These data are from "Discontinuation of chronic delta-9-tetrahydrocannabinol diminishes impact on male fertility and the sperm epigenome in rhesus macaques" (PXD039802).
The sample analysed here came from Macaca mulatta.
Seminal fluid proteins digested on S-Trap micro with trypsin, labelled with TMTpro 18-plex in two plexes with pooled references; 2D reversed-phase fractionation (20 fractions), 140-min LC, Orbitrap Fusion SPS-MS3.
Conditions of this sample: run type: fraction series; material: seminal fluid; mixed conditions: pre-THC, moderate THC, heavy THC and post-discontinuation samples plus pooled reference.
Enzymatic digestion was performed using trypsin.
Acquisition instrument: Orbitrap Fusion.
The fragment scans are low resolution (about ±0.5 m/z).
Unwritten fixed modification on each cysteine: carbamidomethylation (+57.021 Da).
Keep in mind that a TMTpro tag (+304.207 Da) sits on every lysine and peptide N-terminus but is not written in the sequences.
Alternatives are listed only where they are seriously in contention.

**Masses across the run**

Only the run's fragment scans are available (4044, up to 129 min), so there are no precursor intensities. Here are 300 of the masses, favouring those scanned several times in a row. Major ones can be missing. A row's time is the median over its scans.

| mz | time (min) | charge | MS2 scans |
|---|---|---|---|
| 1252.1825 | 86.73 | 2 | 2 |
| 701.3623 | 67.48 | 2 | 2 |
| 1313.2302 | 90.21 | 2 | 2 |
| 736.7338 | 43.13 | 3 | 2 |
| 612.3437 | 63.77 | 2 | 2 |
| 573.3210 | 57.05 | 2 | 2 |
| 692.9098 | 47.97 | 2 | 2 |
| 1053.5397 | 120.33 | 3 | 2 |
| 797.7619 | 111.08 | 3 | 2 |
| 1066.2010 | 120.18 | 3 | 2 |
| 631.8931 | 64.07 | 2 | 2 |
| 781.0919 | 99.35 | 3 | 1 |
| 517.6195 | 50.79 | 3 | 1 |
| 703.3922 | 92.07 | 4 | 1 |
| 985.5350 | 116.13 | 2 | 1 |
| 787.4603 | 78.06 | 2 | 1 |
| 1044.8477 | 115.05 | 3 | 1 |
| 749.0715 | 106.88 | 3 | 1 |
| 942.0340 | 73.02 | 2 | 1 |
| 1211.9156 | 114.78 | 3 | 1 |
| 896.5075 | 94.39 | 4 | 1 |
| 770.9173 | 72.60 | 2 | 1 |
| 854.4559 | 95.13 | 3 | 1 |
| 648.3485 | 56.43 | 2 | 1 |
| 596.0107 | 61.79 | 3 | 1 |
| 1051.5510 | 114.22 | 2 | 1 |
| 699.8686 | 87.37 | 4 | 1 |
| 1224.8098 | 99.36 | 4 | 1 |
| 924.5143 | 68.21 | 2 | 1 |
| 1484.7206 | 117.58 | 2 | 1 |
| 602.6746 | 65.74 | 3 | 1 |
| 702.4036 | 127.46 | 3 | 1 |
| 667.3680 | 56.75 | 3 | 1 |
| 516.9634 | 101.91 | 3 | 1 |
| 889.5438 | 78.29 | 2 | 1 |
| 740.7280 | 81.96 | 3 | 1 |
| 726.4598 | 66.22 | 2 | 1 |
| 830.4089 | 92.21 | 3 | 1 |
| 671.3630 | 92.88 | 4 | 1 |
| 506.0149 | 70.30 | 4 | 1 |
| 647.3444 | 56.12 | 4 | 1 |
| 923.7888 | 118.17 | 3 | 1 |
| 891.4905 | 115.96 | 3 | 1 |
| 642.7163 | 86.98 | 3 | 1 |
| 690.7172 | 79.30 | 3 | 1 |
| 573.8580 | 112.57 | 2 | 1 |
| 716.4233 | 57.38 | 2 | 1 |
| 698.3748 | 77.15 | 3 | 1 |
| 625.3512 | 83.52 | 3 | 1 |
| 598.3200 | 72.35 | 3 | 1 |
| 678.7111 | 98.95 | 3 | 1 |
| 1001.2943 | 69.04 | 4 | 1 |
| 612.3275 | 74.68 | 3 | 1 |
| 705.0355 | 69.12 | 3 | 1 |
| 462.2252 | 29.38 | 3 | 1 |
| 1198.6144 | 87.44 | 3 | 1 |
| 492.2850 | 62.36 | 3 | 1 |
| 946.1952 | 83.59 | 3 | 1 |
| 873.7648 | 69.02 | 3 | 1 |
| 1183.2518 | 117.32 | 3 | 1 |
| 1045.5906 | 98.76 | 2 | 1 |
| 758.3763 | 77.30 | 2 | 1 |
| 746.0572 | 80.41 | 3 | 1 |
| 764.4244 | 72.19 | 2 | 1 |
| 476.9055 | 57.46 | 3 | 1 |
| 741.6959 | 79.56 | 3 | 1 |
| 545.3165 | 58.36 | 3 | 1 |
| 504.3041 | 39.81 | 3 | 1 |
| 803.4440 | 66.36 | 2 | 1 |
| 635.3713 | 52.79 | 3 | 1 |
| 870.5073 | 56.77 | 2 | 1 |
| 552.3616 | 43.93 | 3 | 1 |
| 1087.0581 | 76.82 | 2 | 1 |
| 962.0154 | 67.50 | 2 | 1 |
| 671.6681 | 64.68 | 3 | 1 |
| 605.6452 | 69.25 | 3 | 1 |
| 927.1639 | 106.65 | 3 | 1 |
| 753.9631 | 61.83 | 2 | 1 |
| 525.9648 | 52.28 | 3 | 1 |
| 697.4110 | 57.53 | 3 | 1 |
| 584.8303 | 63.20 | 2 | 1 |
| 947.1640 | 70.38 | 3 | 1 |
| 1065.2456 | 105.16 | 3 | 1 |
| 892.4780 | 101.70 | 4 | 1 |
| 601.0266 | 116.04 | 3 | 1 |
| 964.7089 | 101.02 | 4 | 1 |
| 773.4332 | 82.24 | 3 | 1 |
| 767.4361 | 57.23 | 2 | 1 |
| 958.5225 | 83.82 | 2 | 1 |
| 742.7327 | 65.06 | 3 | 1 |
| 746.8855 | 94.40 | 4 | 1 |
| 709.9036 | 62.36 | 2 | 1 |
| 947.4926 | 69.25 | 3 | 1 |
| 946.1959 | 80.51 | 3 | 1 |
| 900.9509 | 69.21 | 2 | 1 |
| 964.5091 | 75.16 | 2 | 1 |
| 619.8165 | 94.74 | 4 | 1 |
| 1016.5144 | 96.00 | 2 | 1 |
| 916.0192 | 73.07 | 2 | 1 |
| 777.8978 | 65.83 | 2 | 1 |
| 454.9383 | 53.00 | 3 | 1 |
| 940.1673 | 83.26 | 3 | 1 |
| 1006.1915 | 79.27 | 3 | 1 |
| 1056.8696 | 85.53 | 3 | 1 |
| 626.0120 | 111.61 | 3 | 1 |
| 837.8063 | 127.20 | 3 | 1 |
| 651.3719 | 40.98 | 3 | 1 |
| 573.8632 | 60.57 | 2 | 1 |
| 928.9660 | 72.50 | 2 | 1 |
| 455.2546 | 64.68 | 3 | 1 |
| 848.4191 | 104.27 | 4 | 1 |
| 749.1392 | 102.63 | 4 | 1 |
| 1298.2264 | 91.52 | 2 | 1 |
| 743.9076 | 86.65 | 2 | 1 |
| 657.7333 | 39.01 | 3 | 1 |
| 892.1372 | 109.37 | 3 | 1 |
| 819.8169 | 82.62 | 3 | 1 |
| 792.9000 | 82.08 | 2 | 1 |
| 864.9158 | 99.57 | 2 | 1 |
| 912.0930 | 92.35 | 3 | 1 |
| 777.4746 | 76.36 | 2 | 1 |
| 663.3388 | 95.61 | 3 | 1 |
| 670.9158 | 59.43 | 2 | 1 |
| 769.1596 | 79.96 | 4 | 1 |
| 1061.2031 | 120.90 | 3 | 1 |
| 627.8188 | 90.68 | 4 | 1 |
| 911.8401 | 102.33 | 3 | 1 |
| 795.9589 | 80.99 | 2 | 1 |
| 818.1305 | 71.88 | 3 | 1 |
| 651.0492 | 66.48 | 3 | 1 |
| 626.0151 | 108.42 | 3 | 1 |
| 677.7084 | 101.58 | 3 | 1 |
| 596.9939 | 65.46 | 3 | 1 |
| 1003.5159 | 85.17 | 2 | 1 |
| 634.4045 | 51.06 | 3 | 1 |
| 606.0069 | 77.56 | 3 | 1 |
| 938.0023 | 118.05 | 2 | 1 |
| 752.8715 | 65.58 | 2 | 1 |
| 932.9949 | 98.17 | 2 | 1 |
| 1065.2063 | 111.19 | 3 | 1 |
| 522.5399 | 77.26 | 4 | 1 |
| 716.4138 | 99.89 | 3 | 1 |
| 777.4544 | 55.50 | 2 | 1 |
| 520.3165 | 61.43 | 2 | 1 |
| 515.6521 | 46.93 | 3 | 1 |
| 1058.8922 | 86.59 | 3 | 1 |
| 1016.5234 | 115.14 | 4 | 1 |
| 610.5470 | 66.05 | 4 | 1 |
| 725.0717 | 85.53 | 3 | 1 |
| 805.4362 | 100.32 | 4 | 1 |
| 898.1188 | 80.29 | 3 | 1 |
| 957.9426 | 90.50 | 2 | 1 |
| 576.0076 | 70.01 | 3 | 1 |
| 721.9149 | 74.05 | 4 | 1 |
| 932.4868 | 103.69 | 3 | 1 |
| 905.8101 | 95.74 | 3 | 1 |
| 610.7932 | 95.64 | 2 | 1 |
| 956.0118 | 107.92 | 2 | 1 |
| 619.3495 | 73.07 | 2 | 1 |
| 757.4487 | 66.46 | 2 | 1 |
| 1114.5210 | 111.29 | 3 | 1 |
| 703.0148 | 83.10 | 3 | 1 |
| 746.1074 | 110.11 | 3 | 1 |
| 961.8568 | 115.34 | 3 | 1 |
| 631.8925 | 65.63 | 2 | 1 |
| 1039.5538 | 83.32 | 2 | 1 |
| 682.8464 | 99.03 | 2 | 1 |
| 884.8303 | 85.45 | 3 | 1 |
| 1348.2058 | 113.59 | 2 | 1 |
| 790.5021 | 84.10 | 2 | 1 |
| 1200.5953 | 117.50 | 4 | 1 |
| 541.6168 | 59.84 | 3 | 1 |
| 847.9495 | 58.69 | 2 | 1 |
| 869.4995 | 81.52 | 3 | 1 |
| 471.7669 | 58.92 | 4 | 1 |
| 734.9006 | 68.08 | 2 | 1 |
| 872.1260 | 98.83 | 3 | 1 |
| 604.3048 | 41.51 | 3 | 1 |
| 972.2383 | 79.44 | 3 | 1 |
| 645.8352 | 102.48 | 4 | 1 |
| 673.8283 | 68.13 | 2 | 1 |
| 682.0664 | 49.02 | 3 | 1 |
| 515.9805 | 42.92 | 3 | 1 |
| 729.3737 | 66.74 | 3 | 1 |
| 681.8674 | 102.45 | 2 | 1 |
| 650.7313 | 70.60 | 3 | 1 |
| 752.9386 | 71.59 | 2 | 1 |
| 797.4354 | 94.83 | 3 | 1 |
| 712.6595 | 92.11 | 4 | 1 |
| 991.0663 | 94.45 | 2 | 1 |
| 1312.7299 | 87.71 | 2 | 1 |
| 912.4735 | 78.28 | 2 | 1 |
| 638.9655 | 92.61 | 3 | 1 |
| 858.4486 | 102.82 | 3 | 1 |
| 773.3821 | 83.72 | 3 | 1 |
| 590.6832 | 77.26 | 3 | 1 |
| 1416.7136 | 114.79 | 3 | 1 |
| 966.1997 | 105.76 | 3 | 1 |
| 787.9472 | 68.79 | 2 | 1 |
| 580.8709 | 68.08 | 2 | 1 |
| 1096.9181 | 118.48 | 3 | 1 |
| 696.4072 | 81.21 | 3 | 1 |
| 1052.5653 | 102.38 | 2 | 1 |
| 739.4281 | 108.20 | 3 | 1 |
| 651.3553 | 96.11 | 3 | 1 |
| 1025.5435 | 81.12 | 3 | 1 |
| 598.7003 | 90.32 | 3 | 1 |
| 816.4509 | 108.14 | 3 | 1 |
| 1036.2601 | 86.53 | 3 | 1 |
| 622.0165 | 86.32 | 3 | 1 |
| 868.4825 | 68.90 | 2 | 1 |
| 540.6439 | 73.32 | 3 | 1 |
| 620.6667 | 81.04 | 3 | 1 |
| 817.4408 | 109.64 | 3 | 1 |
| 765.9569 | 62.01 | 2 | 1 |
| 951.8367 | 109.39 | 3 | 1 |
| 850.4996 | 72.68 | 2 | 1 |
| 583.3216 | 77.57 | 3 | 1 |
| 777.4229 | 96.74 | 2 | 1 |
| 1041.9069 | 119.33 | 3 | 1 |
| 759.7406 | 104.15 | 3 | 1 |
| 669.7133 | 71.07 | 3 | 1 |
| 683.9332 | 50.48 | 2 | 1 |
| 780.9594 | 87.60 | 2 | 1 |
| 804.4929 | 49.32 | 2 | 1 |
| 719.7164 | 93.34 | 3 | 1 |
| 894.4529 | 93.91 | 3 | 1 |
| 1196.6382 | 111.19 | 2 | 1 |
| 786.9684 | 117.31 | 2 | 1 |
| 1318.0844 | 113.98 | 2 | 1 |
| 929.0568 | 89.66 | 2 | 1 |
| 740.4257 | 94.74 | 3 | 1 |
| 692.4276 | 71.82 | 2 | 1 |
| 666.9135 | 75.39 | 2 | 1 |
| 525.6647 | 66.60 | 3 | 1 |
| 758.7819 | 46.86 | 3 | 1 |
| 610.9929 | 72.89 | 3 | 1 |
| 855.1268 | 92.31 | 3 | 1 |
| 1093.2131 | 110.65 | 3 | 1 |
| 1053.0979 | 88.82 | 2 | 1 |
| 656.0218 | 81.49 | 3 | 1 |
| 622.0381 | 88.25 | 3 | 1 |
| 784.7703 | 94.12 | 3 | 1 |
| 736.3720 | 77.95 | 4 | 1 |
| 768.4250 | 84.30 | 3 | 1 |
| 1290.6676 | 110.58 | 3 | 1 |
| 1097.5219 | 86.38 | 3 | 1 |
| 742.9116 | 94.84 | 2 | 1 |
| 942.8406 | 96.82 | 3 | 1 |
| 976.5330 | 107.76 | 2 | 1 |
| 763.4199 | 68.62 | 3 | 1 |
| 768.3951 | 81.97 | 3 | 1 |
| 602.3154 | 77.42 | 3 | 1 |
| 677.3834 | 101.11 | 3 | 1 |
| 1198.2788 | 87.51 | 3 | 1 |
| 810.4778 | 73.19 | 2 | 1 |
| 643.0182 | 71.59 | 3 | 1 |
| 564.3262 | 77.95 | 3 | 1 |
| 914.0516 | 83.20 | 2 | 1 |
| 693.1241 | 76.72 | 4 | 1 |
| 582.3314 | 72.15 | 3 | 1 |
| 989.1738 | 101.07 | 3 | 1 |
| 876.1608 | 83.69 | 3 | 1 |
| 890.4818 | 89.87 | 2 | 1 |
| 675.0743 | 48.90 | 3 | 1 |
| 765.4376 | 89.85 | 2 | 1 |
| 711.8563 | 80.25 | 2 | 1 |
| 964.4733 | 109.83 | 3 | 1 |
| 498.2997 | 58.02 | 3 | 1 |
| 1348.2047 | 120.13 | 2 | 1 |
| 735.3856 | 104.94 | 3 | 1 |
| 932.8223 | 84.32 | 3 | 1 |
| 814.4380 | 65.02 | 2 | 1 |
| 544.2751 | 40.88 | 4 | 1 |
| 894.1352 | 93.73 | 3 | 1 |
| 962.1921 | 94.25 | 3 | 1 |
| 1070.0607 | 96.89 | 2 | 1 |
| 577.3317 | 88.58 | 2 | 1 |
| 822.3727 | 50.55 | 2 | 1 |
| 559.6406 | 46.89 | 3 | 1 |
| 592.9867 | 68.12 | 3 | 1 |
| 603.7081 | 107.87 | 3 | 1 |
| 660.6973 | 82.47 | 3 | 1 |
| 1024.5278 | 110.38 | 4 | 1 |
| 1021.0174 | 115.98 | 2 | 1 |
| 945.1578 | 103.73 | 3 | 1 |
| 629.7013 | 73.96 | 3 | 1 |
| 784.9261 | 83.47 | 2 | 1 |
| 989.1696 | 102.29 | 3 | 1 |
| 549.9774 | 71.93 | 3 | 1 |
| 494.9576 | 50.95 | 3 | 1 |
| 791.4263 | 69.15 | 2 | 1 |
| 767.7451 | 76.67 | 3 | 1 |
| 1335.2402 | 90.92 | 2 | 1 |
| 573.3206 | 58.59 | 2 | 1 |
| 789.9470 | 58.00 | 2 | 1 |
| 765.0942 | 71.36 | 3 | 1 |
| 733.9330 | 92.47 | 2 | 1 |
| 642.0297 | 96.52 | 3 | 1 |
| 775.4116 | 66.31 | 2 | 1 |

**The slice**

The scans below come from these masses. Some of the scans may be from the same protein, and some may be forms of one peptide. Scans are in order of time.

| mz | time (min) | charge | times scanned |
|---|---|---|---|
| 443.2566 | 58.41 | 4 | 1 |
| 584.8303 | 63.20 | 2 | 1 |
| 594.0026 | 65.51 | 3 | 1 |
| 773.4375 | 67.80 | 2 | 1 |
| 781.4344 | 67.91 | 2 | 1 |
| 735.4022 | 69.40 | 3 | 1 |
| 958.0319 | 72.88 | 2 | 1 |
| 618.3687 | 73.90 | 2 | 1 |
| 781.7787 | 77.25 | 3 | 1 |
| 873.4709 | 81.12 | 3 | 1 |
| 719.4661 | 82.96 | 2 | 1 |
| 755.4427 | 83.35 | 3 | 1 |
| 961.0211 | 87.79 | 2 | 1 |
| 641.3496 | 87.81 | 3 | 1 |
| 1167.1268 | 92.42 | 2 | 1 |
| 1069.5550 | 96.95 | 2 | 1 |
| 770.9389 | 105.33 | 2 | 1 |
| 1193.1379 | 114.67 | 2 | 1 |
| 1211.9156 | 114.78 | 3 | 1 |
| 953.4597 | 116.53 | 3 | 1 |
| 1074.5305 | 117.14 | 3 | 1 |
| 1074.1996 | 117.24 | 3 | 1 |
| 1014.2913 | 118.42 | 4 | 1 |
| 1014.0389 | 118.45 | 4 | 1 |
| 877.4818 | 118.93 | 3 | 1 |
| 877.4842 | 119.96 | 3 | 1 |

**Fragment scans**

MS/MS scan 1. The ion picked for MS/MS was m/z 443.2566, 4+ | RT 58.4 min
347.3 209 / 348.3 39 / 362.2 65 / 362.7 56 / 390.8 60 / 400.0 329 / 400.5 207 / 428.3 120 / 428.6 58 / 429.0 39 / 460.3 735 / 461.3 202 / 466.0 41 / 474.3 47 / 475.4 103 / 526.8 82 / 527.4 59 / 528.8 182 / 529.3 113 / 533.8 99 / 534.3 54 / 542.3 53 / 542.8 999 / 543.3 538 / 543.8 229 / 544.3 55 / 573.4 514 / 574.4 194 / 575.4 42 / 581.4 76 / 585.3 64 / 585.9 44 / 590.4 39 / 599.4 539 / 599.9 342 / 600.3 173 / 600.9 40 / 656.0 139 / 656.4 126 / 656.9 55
Proposed peptide: LYHNDHILIATR
Assignment confidence: 99%
From: Cancer/testis antigen family 47 member B1 (CT47B1, A0A5F8A9H1)
Ions assigned: 347.3 (y3) | 400.0 (b7^3+) | 460.3 (y4) | 461.3 (y4 13C) | 475.4 (b9^3+) | 526.8 (y9^2+) | 533.8 (b6-H2O^2+) | 542.8 (b6^2+) | 573.4 (y5) | 574.4 (y5 13C) | 581.4 (b2) | 599.4 (b7^2+) | 656.0 (b8^2+)

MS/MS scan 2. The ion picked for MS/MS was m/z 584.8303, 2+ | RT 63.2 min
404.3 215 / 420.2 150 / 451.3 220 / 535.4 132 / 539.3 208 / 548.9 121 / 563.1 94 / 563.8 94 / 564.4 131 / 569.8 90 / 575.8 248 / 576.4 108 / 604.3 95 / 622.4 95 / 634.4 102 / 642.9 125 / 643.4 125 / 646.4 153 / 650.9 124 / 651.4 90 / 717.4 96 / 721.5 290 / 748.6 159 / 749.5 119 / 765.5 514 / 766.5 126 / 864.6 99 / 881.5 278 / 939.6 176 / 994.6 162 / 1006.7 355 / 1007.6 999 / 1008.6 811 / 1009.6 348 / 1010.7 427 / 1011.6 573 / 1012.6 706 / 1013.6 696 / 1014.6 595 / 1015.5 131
Proposed peptide: VMSVCLR
Assignment confidence: 99%
From: Epithelial discoidin domain-containing receptor 1 (DDR1, F7BW77)
Ions assigned: 404.3 (b1) | 535.4 (b2) | 575.8 (precursor-H2O^2+) | 604.3 (b3-H2O) | 622.4 (b3) | 634.4 (y5) | 721.5 (b4) | 765.5 (y6) | 766.5 (y6 13C) | 881.5 (b5) | 994.6 (b6)

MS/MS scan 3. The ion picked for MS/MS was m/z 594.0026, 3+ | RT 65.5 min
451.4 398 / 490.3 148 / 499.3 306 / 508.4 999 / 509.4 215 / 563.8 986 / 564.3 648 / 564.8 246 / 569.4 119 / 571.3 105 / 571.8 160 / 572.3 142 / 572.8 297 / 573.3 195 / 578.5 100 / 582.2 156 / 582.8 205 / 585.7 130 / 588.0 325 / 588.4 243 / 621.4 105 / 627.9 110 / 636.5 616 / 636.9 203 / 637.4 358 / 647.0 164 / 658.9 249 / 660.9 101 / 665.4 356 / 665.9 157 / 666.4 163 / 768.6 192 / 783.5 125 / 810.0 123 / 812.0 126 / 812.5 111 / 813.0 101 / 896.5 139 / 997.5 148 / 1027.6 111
Proposed peptide: SNYVGATFQGK
Assignment confidence: 99%
From: Disintegrin and metalloproteinase domain-containing protein 2 (ADAM2, F7HJK0)
Ions assigned: 451.4 (y1) | 490.3 (y2-H2O or b7-H2O^2+) | 499.3 (b7^2+) | 508.4 (y2) | 509.4 (y2 13C) | 563.8 (b8-H2O^2+) | 572.8 (b8^2+) | 588.0 (precursor-H2O^3+) | 627.9 (b9-H2O^2+) | 636.5 (y3) | 636.9 (b9^2+) | 665.4 (b10^2+) | 768.6 (b4) | 783.5 (y4) | 896.5 (b6) | 997.5 (b7)

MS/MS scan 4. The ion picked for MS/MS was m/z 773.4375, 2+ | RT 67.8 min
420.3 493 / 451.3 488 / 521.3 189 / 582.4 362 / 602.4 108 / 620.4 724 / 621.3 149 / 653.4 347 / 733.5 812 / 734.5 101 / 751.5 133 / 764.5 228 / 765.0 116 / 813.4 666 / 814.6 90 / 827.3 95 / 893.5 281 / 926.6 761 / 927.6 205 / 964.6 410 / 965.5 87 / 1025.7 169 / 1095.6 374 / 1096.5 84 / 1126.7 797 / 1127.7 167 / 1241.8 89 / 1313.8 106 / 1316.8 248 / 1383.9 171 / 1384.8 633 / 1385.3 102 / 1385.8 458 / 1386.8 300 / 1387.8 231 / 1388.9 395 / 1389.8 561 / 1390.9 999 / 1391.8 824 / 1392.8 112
Proposed peptide: DTVICAMK
Assignment confidence: 99%
From: Sperm acrosome membrane-associated protein 3 (EGK_08386, G7NGU9)
Ions assigned: 420.3 (b1) | 451.3 (y1) | 521.3 (b2) | 582.4 (y2) | 602.4 (b3-H2O) | 620.4 (b3) | 621.3 (b3 13C) | 653.4 (y3) | 733.5 (b4) | 734.5 (b4 13C) | 764.5 (precursor-H2O^2+) | 813.4 (y4) | 814.6 (y4 13C) | 893.5 (b5) | 926.6 (y5) | 927.6 (y5 13C) | 964.6 (b6) | 965.5 (b6 13C) | 1025.7 (y6) | 1095.6 (b7) | 1096.5 (b7 13C) | 1126.7 (y7) | 1127.7 (y7 13C)

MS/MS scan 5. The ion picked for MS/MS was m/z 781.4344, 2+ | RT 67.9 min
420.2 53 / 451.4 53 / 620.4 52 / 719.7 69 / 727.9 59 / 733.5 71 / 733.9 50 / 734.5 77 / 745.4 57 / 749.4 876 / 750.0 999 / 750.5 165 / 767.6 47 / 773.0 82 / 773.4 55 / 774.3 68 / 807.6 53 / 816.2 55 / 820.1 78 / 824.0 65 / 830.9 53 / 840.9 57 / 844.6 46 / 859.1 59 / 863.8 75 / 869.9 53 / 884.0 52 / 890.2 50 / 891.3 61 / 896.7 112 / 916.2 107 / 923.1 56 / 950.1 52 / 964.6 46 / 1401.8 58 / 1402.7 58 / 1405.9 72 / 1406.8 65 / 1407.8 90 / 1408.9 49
Compared with scan 4, this peptide measures about 15.99 Da heavier. Shared peaks include scan 4's b1, b3, b4, b6 and y1.
Proposed peptide: DTVICAM(ox)K
Assignment confidence: 90%
From: Sperm acrosome membrane-associated protein 3 (EGK_08386, G7NGU9)
Ions assigned: 420.2 (b1) | 451.4 (y1) | 620.4 (b3) | 733.5 (b4) | 964.6 (b6)

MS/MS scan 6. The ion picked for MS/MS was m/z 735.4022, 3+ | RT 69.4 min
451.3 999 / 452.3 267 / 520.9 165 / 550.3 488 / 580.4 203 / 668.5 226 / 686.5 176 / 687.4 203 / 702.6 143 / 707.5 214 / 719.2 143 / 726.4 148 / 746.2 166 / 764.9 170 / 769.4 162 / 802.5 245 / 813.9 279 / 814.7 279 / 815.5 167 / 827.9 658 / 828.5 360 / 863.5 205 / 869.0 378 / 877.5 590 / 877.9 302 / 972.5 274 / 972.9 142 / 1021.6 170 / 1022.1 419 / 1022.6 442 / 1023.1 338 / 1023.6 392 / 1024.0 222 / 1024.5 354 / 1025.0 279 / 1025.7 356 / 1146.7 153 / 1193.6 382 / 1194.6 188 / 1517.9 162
Proposed peptide: YSIFTTEQQDHVK
Assignment confidence: 99%
From: Receptor-type tyrosine-protein phosphatase gamma (PTPRG, F7EHH7)
Ions assigned: 451.3 (y1) | 452.3 (y1 13C) | 520.9 (y6-H2O^2+) | 550.3 (y2) | 668.5 (b3) | 686.5 (y9-H2O^2+) | 687.4 (y3) | 769.4 (y10^2+) | 802.5 (y4) | 827.9 (b11^2+) | 869.0 (y12^2+) | 877.5 (b12^2+) | 1146.7 (b7) | 1517.9 (b10)

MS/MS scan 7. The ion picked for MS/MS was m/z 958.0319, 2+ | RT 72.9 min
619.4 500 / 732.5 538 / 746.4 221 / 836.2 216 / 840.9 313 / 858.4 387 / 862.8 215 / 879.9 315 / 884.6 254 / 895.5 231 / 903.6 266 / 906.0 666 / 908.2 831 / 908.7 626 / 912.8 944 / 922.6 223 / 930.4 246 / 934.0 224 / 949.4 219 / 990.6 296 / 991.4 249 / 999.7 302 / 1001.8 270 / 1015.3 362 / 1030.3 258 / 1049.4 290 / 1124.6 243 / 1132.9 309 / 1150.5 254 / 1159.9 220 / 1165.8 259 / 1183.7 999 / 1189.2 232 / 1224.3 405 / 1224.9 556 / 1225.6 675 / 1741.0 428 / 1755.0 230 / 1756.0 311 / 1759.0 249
Proposed peptide: SVQLPTTVHNIMDR
Assignment confidence: 90%
From: Aminopeptidase (ANPEP, F6VKN1)
Ions assigned: 619.4 (b3) | 732.5 (b4) | 884.6 (y7) | 930.4 (b6) | 949.4 (precursor-H2O^2+) | 1183.7 (y10) | 1741.0 (b13)

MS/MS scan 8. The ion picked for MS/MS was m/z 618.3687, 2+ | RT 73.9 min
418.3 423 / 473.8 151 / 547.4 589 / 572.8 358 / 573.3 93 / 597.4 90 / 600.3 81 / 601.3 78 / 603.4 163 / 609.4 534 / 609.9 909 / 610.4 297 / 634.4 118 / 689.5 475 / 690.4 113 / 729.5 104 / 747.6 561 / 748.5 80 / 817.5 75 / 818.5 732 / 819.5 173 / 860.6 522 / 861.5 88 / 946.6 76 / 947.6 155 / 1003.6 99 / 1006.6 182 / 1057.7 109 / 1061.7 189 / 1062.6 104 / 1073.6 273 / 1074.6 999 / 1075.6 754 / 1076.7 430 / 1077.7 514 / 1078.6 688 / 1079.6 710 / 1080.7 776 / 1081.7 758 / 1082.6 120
Proposed peptide: IESILSNR
Assignment confidence: 99%
From: Ganglioside GM2 activator (GM2A, F6WMW1)
Ions assigned: 418.3 (b1) | 547.4 (b2) | 609.4 (precursor-H2O^2+) | 634.4 (b3) | 689.5 (y6) | 690.4 (y6 13C) | 729.5 (b4-H2O) | 747.6 (b4) | 748.5 (b4 13C) | 818.5 (y7) | 819.5 (y7 13C) | 860.6 (b5) | 861.5 (b5 13C) | 947.6 (b6) | 1061.7 (b7) | 1062.6 (b7 13C)

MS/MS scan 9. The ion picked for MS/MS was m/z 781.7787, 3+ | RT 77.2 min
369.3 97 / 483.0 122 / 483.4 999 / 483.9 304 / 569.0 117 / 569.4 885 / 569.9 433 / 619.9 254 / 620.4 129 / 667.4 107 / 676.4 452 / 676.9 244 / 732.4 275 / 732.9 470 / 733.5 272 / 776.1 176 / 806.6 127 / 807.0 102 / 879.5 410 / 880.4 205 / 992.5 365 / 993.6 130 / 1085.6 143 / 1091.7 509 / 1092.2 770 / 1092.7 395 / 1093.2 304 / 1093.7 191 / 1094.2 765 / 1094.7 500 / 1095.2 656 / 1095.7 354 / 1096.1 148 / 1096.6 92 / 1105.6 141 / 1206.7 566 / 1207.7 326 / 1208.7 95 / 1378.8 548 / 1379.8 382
Proposed peptide: KIDGDTIIFSNVQER
Assignment confidence: 99%
From: Neuronal cell adhesion molecule (NRCAM, F6V7H4)
Ions assigned: 369.3 (b1^2+) | 483.4 (b3^2+) | 569.4 (b5^2+) | 619.9 (b6^2+) | 667.4 (b7-H2O^2+) | 676.4 (b7^2+) | 732.4 (y6) | 732.9 (b8^2+) | 776.1 (precursor-H2O^3+) | 806.6 (b9^2+) | 879.5 (y7) | 880.4 (y7 13C) | 992.5 (y8) | 993.6 (y8 13C) | 1105.6 (y9) | 1206.7 (y10) | 1207.7 (y10 13C) | 1378.8 (y12) | 1379.8 (y12 13C)

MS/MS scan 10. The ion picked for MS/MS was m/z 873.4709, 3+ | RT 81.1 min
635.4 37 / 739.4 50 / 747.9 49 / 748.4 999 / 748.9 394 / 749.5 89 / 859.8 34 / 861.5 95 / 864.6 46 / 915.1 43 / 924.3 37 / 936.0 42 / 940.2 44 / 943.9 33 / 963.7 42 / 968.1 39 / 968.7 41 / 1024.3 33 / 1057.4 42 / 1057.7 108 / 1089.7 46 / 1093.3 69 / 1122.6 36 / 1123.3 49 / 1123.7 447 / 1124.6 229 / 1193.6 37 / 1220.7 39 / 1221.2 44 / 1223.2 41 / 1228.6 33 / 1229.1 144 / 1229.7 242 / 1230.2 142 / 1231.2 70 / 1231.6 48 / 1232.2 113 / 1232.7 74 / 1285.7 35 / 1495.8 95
Proposed peptide: ENSLLFDPLSSSSSNKER
Assignment confidence: 90%
From: Aminopeptidase (ANPEP, F6VKN1)
Ions assigned: 635.4 (b3) | 739.4 (y11-H2O^2+) | 748.4 (b4 or y11^2+) | 861.5 (b5) | 936.0 (y14^2+) | 1093.3 (y17^2+) | 1123.7 (b7) | 1124.6 (b7 13C) | 1220.7 (b8) | 1285.7 (y9) | 1495.8 (y11)

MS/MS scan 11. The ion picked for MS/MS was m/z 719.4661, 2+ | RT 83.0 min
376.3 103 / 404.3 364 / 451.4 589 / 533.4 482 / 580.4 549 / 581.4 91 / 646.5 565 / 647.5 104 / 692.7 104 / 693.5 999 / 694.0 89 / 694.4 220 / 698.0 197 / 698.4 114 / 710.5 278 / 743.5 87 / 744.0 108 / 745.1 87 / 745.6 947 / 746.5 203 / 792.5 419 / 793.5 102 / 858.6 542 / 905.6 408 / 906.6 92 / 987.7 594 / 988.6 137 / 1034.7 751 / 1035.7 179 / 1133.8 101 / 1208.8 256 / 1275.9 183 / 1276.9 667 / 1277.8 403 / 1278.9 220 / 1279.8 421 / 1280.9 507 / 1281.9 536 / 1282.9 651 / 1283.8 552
Proposed peptide: VELVLEK
Assignment confidence: 99%
From: Ganglioside GM2 activator (GM2A, F6WMW1)
Ions assigned: 376.3 (a1) | 404.3 (b1) | 451.4 (y1) | 533.4 (b2) | 580.4 (y2) | 581.4 (y2 13C) | 646.5 (b3) | 647.5 (b3 13C) | 693.5 (y3) | 710.5 (precursor-H2O^2+) | 745.6 (b4) | 746.5 (b4 13C) | 792.5 (y4) | 793.5 (y4 13C) | 858.6 (b5) | 905.6 (y5) | 906.6 (y5 13C) | 987.7 (b6) | 988.6 (b6 13C) | 1034.7 (y6) | 1035.7 (y6 13C)

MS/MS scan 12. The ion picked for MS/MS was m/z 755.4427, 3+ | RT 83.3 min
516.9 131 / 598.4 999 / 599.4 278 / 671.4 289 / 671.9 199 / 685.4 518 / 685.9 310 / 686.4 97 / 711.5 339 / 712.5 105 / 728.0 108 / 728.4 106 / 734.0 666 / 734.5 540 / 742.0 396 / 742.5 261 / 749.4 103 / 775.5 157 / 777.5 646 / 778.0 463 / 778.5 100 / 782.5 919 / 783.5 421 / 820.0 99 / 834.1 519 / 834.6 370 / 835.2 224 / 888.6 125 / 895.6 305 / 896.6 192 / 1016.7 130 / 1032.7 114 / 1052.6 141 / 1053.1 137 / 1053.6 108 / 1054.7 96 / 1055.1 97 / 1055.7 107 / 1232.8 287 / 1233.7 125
Proposed peptide: IQTQLQTDHLAIPVINR
Assignment confidence: 99%
From: Aminopeptidase (ANPEP, F6VKN1)
Ions assigned: 516.9 (y9^2+) | 598.4 (y5) | 599.4 (y5 13C) | 685.4 (b9^2+) | 711.5 (y6) | 712.5 (y6 13C) | 742.0 (b10^2+) | 749.4 (precursor-H2O^3+) | 775.5 (b4) | 777.5 (b11^2+) | 782.5 (y7) | 783.5 (y7 13C) | 834.1 (b12^2+) | 888.6 (b5) | 895.6 (y8) | 896.6 (y8 13C) | 1016.7 (b6) | 1032.7 (y9) | 1232.8 (b8) | 1233.7 (b8 13C)

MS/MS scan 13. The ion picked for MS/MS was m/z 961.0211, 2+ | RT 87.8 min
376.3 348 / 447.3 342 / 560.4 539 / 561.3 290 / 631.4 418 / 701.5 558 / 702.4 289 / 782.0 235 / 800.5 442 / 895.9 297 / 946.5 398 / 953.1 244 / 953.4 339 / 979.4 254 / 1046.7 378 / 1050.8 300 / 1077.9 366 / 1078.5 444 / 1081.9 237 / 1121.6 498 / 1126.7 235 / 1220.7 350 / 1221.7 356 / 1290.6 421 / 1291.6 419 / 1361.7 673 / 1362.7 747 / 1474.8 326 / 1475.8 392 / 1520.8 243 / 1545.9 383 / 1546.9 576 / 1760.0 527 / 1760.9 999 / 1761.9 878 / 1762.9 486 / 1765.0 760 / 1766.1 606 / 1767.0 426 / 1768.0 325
Proposed peptide: AALACSNEVWILNR
Assignment confidence: 90%
From: Aminopeptidase (ANPEP, F6VKN1)
Ions assigned: 376.3 (b1) | 447.3 (b2) | 560.4 (b3) | 631.4 (b4) | 701.5 (y5) | 702.4 (y5 13C) | 800.5 (y6) | 1121.6 (b8) | 1220.7 (b9) | 1290.6 (y10) | 1291.6 (y10 13C) | 1361.7 (y11) | 1474.8 (y12) | 1545.9 (y13)

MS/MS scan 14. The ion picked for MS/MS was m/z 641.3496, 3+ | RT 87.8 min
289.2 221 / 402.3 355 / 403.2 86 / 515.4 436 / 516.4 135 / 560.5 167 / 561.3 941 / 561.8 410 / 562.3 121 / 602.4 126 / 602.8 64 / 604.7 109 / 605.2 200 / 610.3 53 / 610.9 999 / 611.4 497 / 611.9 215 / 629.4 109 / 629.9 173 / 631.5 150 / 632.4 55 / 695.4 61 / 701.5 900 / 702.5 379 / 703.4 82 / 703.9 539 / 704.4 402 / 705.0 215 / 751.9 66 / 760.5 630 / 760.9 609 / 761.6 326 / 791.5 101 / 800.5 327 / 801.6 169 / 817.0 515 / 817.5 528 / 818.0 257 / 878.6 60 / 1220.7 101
Proposed peptide: AALACSNEVWILNR with an M+1 precursor
Assignment confidence: 99%
From: Aminopeptidase (ANPEP, F6VKN1)
Ions assigned: 289.2 (y2) | 402.3 (y3) | 403.2 (y3 13C) | 515.4 (y4) | 516.4 (y4 13C) | 560.5 (b3) | 561.3 (b8^2+) | 610.9 (b9^2+) | 631.5 (b4) | 632.4 (b4 13C) | 701.5 (y5) | 702.5 (y5 13C) | 703.9 (b10^2+) | 760.5 (b11^2+) | 791.5 (b5) | 800.5 (y6) | 801.6 (y6 13C) | 817.0 (b12^2+) | 878.6 (b6) | 1220.7 (b9)

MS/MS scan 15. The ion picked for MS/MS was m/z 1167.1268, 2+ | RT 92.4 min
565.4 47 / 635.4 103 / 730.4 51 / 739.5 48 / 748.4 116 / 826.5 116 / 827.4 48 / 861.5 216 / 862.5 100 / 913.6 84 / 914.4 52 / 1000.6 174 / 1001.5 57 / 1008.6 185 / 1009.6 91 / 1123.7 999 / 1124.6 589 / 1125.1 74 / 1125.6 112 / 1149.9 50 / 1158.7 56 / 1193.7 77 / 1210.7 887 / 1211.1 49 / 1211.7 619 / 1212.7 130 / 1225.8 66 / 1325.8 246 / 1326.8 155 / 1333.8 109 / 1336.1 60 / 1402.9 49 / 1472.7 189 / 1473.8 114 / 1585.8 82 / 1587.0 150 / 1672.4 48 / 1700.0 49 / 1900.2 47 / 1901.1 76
Compared with scan 10, this peptide measures about 285.15 Da lighter. Shared peaks include scan 10's b3, b5 and b7. Shifted by that mass: scan 10's y9 to 1000.6 (y7 here), y11 to 1210.7 (y9 here).
Proposed peptide: ENSLLFDPLSSSSSNK
Assignment confidence: 99%
From: Aminopeptidase (ANPEP, F6VKN1)
Ions assigned: 565.4 (y2) | 635.4 (b3) | 730.4 (b4-H2O) | 739.5 (y4) | 748.4 (b4) | 826.5 (y5) | 827.4 (y5 13C) | 861.5 (b5) | 862.5 (b5 13C) | 913.6 (y6) | 914.4 (y6 13C) | 1000.6 (y7) | 1001.5 (y7 13C) | 1008.6 (b6) | 1009.6 (b6 13C) | 1123.7 (b7) | 1124.6 (b7 13C) | 1193.7 (y9-NH3) | 1210.7 (y9) | 1325.8 (y10) | 1326.8 (y10 13C) | 1333.8 (b9) | 1402.9 (b10-H2O) | 1472.7 (y11) | 1473.8 (y11 13C) | 1585.8 (y12) | 1900.2 (y15)

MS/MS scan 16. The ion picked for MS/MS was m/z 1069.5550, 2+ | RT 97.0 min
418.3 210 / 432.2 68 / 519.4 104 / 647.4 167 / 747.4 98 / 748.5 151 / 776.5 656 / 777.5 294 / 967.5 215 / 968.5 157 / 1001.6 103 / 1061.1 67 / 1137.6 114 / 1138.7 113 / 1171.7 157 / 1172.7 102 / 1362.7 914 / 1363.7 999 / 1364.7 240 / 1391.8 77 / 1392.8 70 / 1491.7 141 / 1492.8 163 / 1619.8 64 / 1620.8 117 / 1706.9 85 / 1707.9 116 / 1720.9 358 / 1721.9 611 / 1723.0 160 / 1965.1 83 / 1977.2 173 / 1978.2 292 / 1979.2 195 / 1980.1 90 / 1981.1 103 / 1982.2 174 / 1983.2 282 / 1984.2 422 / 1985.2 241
Proposed peptide: ITQEPQGLGYWEAWR
Assignment confidence: 99%
From: Sperm acrosome membrane-associated protein 3 (EGK_08386, G7NGU9)
Ions assigned: 418.3 (b1) | 432.2 (y3) | 519.4 (b2) | 647.4 (b3) | 747.4 (y5) | 748.5 (a4) | 776.5 (b4) | 777.5 (b4 13C) | 967.5 (y7) | 968.5 (y7 13C) | 1001.6 (b6) | 1137.6 (y9) | 1171.7 (b8) | 1172.7 (b8 13C) | 1362.7 (y11) | 1391.8 (b10) | 1392.8 (b10 13C) | 1491.7 (y12) | 1492.8 (y12 13C) | 1619.8 (y13) | 1706.9 (b12) | 1720.9 (y14)

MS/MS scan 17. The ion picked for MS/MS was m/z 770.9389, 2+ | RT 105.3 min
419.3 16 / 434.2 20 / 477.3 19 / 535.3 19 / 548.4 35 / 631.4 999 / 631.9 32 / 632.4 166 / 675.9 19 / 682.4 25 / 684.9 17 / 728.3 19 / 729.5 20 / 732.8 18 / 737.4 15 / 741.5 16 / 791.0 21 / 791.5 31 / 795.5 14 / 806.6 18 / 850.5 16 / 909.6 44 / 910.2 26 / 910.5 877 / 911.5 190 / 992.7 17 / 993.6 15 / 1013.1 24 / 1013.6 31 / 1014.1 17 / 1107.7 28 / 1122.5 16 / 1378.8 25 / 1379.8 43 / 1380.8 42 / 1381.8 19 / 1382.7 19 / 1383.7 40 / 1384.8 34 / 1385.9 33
Proposed peptide: ETFLDPFVLR
Assignment confidence: 98%
From: Receptor-type tyrosine-protein phosphatase gamma (PTPRG, F7EHH7)
Ions assigned: 434.2 (b1) | 535.3 (b2) | 631.4 (y5) | 682.4 (b3) | 729.5 (y6-NH3) | 795.5 (b4) | 910.5 (b5) | 911.5 (b5 13C) | 1107.7 (y9)

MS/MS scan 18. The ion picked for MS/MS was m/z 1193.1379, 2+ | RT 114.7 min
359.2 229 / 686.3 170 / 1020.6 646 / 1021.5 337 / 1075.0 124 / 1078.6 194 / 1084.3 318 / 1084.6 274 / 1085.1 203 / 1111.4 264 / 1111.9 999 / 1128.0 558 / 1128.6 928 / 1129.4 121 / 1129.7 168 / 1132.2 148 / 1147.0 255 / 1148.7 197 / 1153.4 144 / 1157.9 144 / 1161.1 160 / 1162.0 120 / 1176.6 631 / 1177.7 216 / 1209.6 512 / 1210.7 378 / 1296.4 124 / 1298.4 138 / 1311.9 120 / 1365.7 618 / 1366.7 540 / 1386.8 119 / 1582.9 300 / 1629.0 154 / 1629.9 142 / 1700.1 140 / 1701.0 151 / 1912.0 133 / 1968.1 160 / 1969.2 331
Proposed peptide: ISWLTN(deam)GVPIEIAPDDPSR
Assignment confidence: 90%
From: Neuronal cell adhesion molecule (NRCAM, F6V7H4)
Ions assigned: 359.2 (y3) | 686.3 (y6) | 1020.6 (b6) | 1021.5 (b6 13C) | 1148.7 (a8) | 1176.6 (b8) | 1177.7 (b8 13C) | 1209.6 (y11) | 1210.7 (y11 13C) | 1365.7 (y13) | 1366.7 (y13 13C) | 1386.8 (b10) | 1629.0 (b12) | 1629.9 (b12 13C) | 1700.1 (b13) | 1701.0 (b13 13C) | 1912.0 (b15) | 1968.1 (y18)

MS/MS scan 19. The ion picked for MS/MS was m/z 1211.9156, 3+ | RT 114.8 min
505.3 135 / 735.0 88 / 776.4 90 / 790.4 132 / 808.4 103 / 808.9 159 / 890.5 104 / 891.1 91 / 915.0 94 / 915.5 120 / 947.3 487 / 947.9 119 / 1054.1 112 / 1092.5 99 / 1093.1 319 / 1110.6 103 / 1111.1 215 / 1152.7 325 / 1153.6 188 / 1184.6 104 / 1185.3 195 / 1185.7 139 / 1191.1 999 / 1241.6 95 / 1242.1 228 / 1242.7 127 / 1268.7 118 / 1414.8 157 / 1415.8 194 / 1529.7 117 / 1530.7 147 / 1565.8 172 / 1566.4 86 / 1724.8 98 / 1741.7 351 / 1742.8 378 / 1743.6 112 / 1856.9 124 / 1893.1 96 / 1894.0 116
Proposed peptide: RFPVEM(ox)QIFFYNPDDFDSFQTAISENR
Assignment confidence: 90%
From: Receptor-type tyrosine-protein phosphatase gamma (PTPRG, F7EHH7)
Ions assigned: 505.3 (y4) | 735.0 (b9^2+) | 776.4 (a4) | 790.4 (y7) | 808.9 (b10^2+) | 915.5 (b5-H2O) | 947.3 (b12^2+) | 1110.6 (b15^2+) | 1152.7 (y10) | 1153.6 (y10 13C) | 1184.6 (b16^2+) | 1241.6 (b17^2+) | 1268.7 (y21-H2O^2+) | 1414.8 (y12) | 1415.8 (y23^2+) | 1529.7 (y13) | 1724.8 (y15-NH3) | 1741.7 (y15) | 1742.8 (y15 13C) | 1893.1 (b12) | 1894.0 (b12 13C)

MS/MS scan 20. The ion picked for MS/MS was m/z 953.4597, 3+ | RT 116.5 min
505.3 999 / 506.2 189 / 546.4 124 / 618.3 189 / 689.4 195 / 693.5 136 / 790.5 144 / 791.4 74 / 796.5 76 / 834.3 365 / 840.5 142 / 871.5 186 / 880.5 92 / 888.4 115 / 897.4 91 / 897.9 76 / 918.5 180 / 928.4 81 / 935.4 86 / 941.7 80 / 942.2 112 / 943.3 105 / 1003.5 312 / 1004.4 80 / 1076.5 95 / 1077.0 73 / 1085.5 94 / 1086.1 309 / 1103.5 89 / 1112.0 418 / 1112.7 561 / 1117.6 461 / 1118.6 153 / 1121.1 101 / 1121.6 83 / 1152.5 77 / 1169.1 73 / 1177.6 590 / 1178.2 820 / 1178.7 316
Against scan 19, this peptide measures about 775.37 Da lighter. The peaks in common include that scan's y4, y7 and y10. Shifted by that mass, divided by the ion's charge: scan 19's b12 to 1117.6 (b6 here), b16^2+ to 796.5 (b10^2+ here).
Proposed peptide: QIFFYNPDDFDSFQTAISENR
Assignment confidence: 99%
From: Receptor-type tyrosine-protein phosphatase gamma (PTPRG, F7EHH7)
Ions assigned: 505.3 (y4) | 506.2 (y4 13C) | 546.4 (b2) | 618.3 (y5) | 689.4 (y6) | 693.5 (b3) | 790.5 (y7) | 791.4 (y7 13C) | 796.5 (b10^2+) | 840.5 (b4) | 871.5 (y15^2+) | 897.4 (b12^2+) | 918.5 (y8) | 928.4 (y16^2+) | 1003.5 (b5) | 1004.4 (b5 13C) | 1076.5 (b15-H2O^2+) | 1085.5 (b15^2+) | 1112.0 (b16-H2O^2+) | 1117.6 (b6) | 1118.6 (b6 13C) | 1121.1 (b16^2+) | 1152.5 (y10) | 1177.6 (b17^2+)

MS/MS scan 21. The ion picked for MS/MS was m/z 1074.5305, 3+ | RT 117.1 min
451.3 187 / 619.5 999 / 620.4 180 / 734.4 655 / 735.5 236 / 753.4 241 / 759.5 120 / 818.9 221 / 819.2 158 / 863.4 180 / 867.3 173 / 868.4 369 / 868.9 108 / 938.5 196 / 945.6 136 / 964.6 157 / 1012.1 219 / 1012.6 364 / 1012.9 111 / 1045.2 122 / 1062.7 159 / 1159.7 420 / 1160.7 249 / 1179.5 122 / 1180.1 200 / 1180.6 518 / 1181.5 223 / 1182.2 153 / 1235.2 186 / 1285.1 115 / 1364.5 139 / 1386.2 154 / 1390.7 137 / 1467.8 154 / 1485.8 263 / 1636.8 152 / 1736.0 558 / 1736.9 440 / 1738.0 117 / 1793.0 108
Proposed peptide: LLNNWDVCADMVGTFTDTEDPAK with an M+1 precursor
Assignment confidence: 85%
From: Retinol-binding protein 4 (RBP4, F7GF01)
Ions assigned: 451.3 (y1) | 619.5 (y3) | 620.4 (y3 13C) | 734.4 (y4) | 735.5 (y4 13C) | 753.4 (b10^2+) | 759.5 (b4) | 818.9 (b11^2+) | 863.4 (y5) | 868.4 (b12^2+) | 938.5 (b14-H2O^2+) | 945.6 (b5) | 964.6 (y6) | 1012.1 (b15-H2O^2+) | 1062.7 (b16-H2O^2+) | 1159.7 (b7) | 1160.7 (b7 13C) | 1179.5 (b18^2+) | 1180.6 (y8) | 1181.5 (y8 13C) | 1235.2 (b19-H2O^2+) | 1390.7 (b9) | 1467.8 (y11-H2O) | 1485.8 (y11) | 1636.8 (b11) | 1736.0 (b12) | 1736.9 (b12 13C) | 1793.0 (b13)

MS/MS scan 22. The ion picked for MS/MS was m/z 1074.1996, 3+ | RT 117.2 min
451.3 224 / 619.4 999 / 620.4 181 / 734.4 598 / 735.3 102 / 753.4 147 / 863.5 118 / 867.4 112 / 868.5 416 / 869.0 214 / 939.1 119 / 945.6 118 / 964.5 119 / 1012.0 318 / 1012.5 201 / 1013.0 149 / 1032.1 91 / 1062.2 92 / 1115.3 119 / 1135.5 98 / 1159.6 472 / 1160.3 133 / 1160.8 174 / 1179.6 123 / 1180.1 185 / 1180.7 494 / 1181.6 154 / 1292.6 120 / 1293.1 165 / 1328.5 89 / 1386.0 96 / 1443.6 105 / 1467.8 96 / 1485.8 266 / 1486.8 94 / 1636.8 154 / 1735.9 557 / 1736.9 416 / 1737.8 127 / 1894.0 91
Proposed peptide: LLNNWDVCADMVGTFTDTEDPAK
Assignment confidence: 99%
From: Retinol-binding protein 4 (RBP4, F7GF01)
Ions assigned: 451.3 (y1) | 619.4 (y3) | 620.4 (y3 13C) | 734.4 (y4) | 735.3 (y4 13C) | 863.5 (y5) | 868.5 (b12^2+) | 945.6 (b5) | 964.5 (y6) | 1012.0 (b15-H2O^2+) | 1159.6 (b7) | 1179.6 (b18^2+) | 1180.7 (y8) | 1181.6 (y8 13C) | 1292.6 (b20-H2O^2+) | 1386.0 (b22^2+) | 1485.8 (y11) | 1486.8 (y11 13C) | 1636.8 (b11) | 1735.9 (b12) | 1736.9 (b12 13C) | 1894.0 (b14)

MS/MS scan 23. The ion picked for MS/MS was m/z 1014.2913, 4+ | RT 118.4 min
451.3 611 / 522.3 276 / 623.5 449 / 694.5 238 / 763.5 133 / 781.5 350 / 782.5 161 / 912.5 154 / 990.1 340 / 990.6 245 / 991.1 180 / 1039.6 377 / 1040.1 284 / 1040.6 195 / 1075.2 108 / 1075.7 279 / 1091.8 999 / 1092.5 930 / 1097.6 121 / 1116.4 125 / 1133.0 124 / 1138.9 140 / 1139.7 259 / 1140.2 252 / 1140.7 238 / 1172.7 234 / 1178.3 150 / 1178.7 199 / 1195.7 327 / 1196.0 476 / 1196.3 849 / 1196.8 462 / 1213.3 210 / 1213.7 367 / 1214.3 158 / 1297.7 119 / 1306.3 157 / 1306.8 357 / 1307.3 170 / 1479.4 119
Proposed peptide: KDPEGLFLQDNIVAEFSVDETGQMSATAK with an M+1 precursor
Assignment confidence: 85%
From: Retinol-binding protein 4 (RBP4, F7GF01)
Ions assigned: 451.3 (y1) | 522.3 (y2) | 623.5 (y3) | 694.5 (y4) | 763.5 (y5-H2O) | 781.5 (y5) | 782.5 (y5 13C) | 912.5 (y6) | 990.1 (b12^2+) | 1039.6 (b13^2+) | 1075.2 (b14^2+) | 1097.6 (y8) | 1139.7 (b15^2+) | 1213.3 (b16^2+) | 1297.7 (b18-NH3^2+ or b18-H2O^2+) | 1306.3 (b18^2+)

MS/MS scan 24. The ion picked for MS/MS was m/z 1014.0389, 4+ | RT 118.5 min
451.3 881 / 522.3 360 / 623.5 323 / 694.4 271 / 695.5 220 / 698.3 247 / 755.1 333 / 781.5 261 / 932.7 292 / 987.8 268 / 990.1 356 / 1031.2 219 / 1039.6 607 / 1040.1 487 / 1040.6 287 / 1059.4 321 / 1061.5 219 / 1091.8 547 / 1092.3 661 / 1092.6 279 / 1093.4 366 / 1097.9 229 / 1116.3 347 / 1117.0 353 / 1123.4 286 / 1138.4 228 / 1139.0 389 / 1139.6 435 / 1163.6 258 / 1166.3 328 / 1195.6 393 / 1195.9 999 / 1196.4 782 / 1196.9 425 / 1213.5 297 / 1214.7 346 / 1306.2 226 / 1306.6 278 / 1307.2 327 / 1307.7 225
Proposed peptide: KDPEGLFLQDNIVAEFSVDETGQMSATAK
Assignment confidence: 99%
From: Retinol-binding protein 4 (RBP4, F7GF01)
Ions assigned: 451.3 (y1) | 522.3 (y2) | 623.5 (y3) | 694.4 (y4) | 698.3 (b7^2+) | 755.1 (b8^2+) | 781.5 (y5) | 932.7 (b3-NH3) | 990.1 (b12^2+) | 1039.6 (b13^2+) | 1097.9 (y8) | 1139.6 (b15^2+) | 1213.5 (b16^2+) | 1306.6 (b18^2+)

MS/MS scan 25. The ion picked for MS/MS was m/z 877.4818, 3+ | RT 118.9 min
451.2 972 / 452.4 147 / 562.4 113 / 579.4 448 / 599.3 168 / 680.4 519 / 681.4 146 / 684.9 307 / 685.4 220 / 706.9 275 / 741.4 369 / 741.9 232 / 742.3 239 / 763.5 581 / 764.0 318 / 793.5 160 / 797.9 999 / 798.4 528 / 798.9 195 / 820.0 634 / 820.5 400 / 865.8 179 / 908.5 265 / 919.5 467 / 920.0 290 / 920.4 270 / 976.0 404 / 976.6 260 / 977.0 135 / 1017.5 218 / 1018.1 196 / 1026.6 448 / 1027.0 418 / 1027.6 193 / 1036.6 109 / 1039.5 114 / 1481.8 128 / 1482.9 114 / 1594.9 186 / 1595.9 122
Proposed peptide: FFPEDVAEELIQDITQK
Assignment confidence: 99%
From: Ezrin (EZR, F6QSQ3)
Ions assigned: 451.2 (y1) | 562.4 (y2-NH3) | 579.4 (y2) | 599.3 (b2) | 680.4 (y3) | 681.4 (y3 13C) | 684.9 (b9^2+) | 741.4 (b10^2+) | 793.5 (y4) | 797.9 (b11^2+) | 908.5 (y5) | 919.5 (b13^2+) | 976.0 (b14^2+) | 1017.5 (b15-H2O^2+) | 1026.6 (b15^2+) | 1036.6 (y6) | 1039.5 (b6) | 1481.8 (b10) | 1482.9 (b10 13C) | 1594.9 (b11) | 1595.9 (b11 13C)

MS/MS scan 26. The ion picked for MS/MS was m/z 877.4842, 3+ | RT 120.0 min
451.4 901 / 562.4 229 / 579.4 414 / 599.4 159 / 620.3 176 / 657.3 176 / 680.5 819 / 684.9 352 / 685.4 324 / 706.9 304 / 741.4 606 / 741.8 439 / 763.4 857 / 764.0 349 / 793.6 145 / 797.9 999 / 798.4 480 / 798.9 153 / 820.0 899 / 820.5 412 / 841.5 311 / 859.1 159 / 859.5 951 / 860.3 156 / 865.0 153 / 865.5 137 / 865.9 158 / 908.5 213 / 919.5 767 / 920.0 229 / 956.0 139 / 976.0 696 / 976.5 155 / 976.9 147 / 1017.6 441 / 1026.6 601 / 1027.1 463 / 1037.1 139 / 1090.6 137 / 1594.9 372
The same precursor as scan 25. Shared peaks include that scan's b13^2+, b14^2+, b15^2+, y1, y2, y3, y4 and y5.
Proposed peptide: FFPEDVAEELIQDITQK
Assignment confidence: 90%
From: Ezrin (EZR, F6QSQ3)
Ions assigned: 451.4 (y1) | 562.4 (y2-NH3) | 579.4 (y2) | 599.4 (b2) | 620.3 (b8^2+) | 680.5 (y3) | 684.9 (b9^2+) | 741.4 (b10^2+) | 793.6 (y4) | 797.9 (b11^2+) | 908.5 (y5) | 919.5 (b13^2+) | 976.0 (b14^2+) | 1017.6 (b15-H2O^2+) | 1026.6 (b15^2+) | 1594.9 (b11)

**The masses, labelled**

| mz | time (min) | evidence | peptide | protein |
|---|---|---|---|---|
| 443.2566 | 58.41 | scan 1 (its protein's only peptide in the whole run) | LYHNDHILIATR | CT47B1 (rests on one peptide) |
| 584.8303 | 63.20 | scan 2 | VMSVCLR | DDR1 |
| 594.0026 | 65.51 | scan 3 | SNYVGATFQGK | ADAM2 |
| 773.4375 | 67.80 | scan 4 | DTVICAMK | Sperm acrosome membrane-associated protein 3 (G7NGU9) |
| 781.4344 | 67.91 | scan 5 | DTVICAM(ox)K | Sperm acrosome membrane-associated protein 3 (G7NGU9) |
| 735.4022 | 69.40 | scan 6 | YSIFTTEQQDHVK | PTPRG |
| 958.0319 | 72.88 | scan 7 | SVQLPTTVHNIMDR | ANPEP |
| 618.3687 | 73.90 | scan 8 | IESILSNR | GM2A |
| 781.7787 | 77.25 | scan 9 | KIDGDTIIFSNVQER | NRCAM |
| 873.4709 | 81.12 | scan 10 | ENSLLFDPLSSSSSNKER | ANPEP |
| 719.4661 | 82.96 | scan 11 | VELVLEK | GM2A |
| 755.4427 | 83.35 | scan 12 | IQTQLQTDHLAIPVINR | ANPEP |
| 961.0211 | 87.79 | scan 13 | AALACSNEVWILNR | ANPEP |
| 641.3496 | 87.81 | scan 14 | AALACSNEVWILNR with an M+1 precursor | ANPEP |
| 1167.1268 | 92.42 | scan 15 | ENSLLFDPLSSSSSNK | ANPEP |
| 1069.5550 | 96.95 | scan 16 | ITQEPQGLGYWEAWR | Sperm acrosome membrane-associated protein 3 (G7NGU9) |
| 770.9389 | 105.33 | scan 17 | ETFLDPFVLR | PTPRG |
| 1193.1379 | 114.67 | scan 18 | ISWLTN(deam)GVPIEIAPDDPSR | NRCAM |
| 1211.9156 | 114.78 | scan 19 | RFPVEM(ox)QIFFYNPDDFDSFQTAISENR | PTPRG |
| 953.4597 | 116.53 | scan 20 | QIFFYNPDDFDSFQTAISENR | PTPRG |
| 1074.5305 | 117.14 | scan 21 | LLNNWDVCADMVGTFTDTEDPAK with an M+1 precursor | RBP4 |
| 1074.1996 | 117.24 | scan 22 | LLNNWDVCADMVGTFTDTEDPAK | RBP4 |
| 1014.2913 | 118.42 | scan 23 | KDPEGLFLQDNIVAEFSVDETGQMSATAK with an M+1 precursor | RBP4 |
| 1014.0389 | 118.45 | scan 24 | KDPEGLFLQDNIVAEFSVDETGQMSATAK | RBP4 |
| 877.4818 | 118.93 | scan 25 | FFPEDVAEELIQDITQK | EZR |
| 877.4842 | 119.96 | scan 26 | FFPEDVAEELIQDITQK | EZR |

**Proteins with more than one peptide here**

- Scans 4, 5 and 16: 2 peptides of Sperm acrosome membrane-associated protein 3 (EGK_08386, G7NGU9). These scans cover residues 176-198 of its 215 residues.
- Scans 6, 17, 19 and 20: 4 peptides of Receptor-type tyrosine-protein phosphatase gamma (PTPRG, F7EHH7). These scans cover residues 169-195, 230-239 and 285-297 of its 1445 residues.
- Scans 7, 10, 12, 13, 14 and 15: 5 peptides of Aminopeptidase (ANPEP, F6VKN1). These scans cover residues 363-380, 528-541, 641-657 and 829-842 of its 966 residues.
- Scans 8 and 11: 2 peptides of Ganglioside GM2 activator (GM2A, F6WMW1). These scans cover residues 116-122 and 204-211 of its 227 residues.
- Scans 9 and 18: 2 peptides of Neuronal cell adhesion molecule (NRCAM, F6V7H4). These scans cover residues 392-425 of its 1308 residues.
- Scans 21, 22, 23 and 24: 2 peptides of Retinol-binding protein 4 (RBP4, F7GF01). These scans cover residues 112-140 and 145-167 of its 265 residues.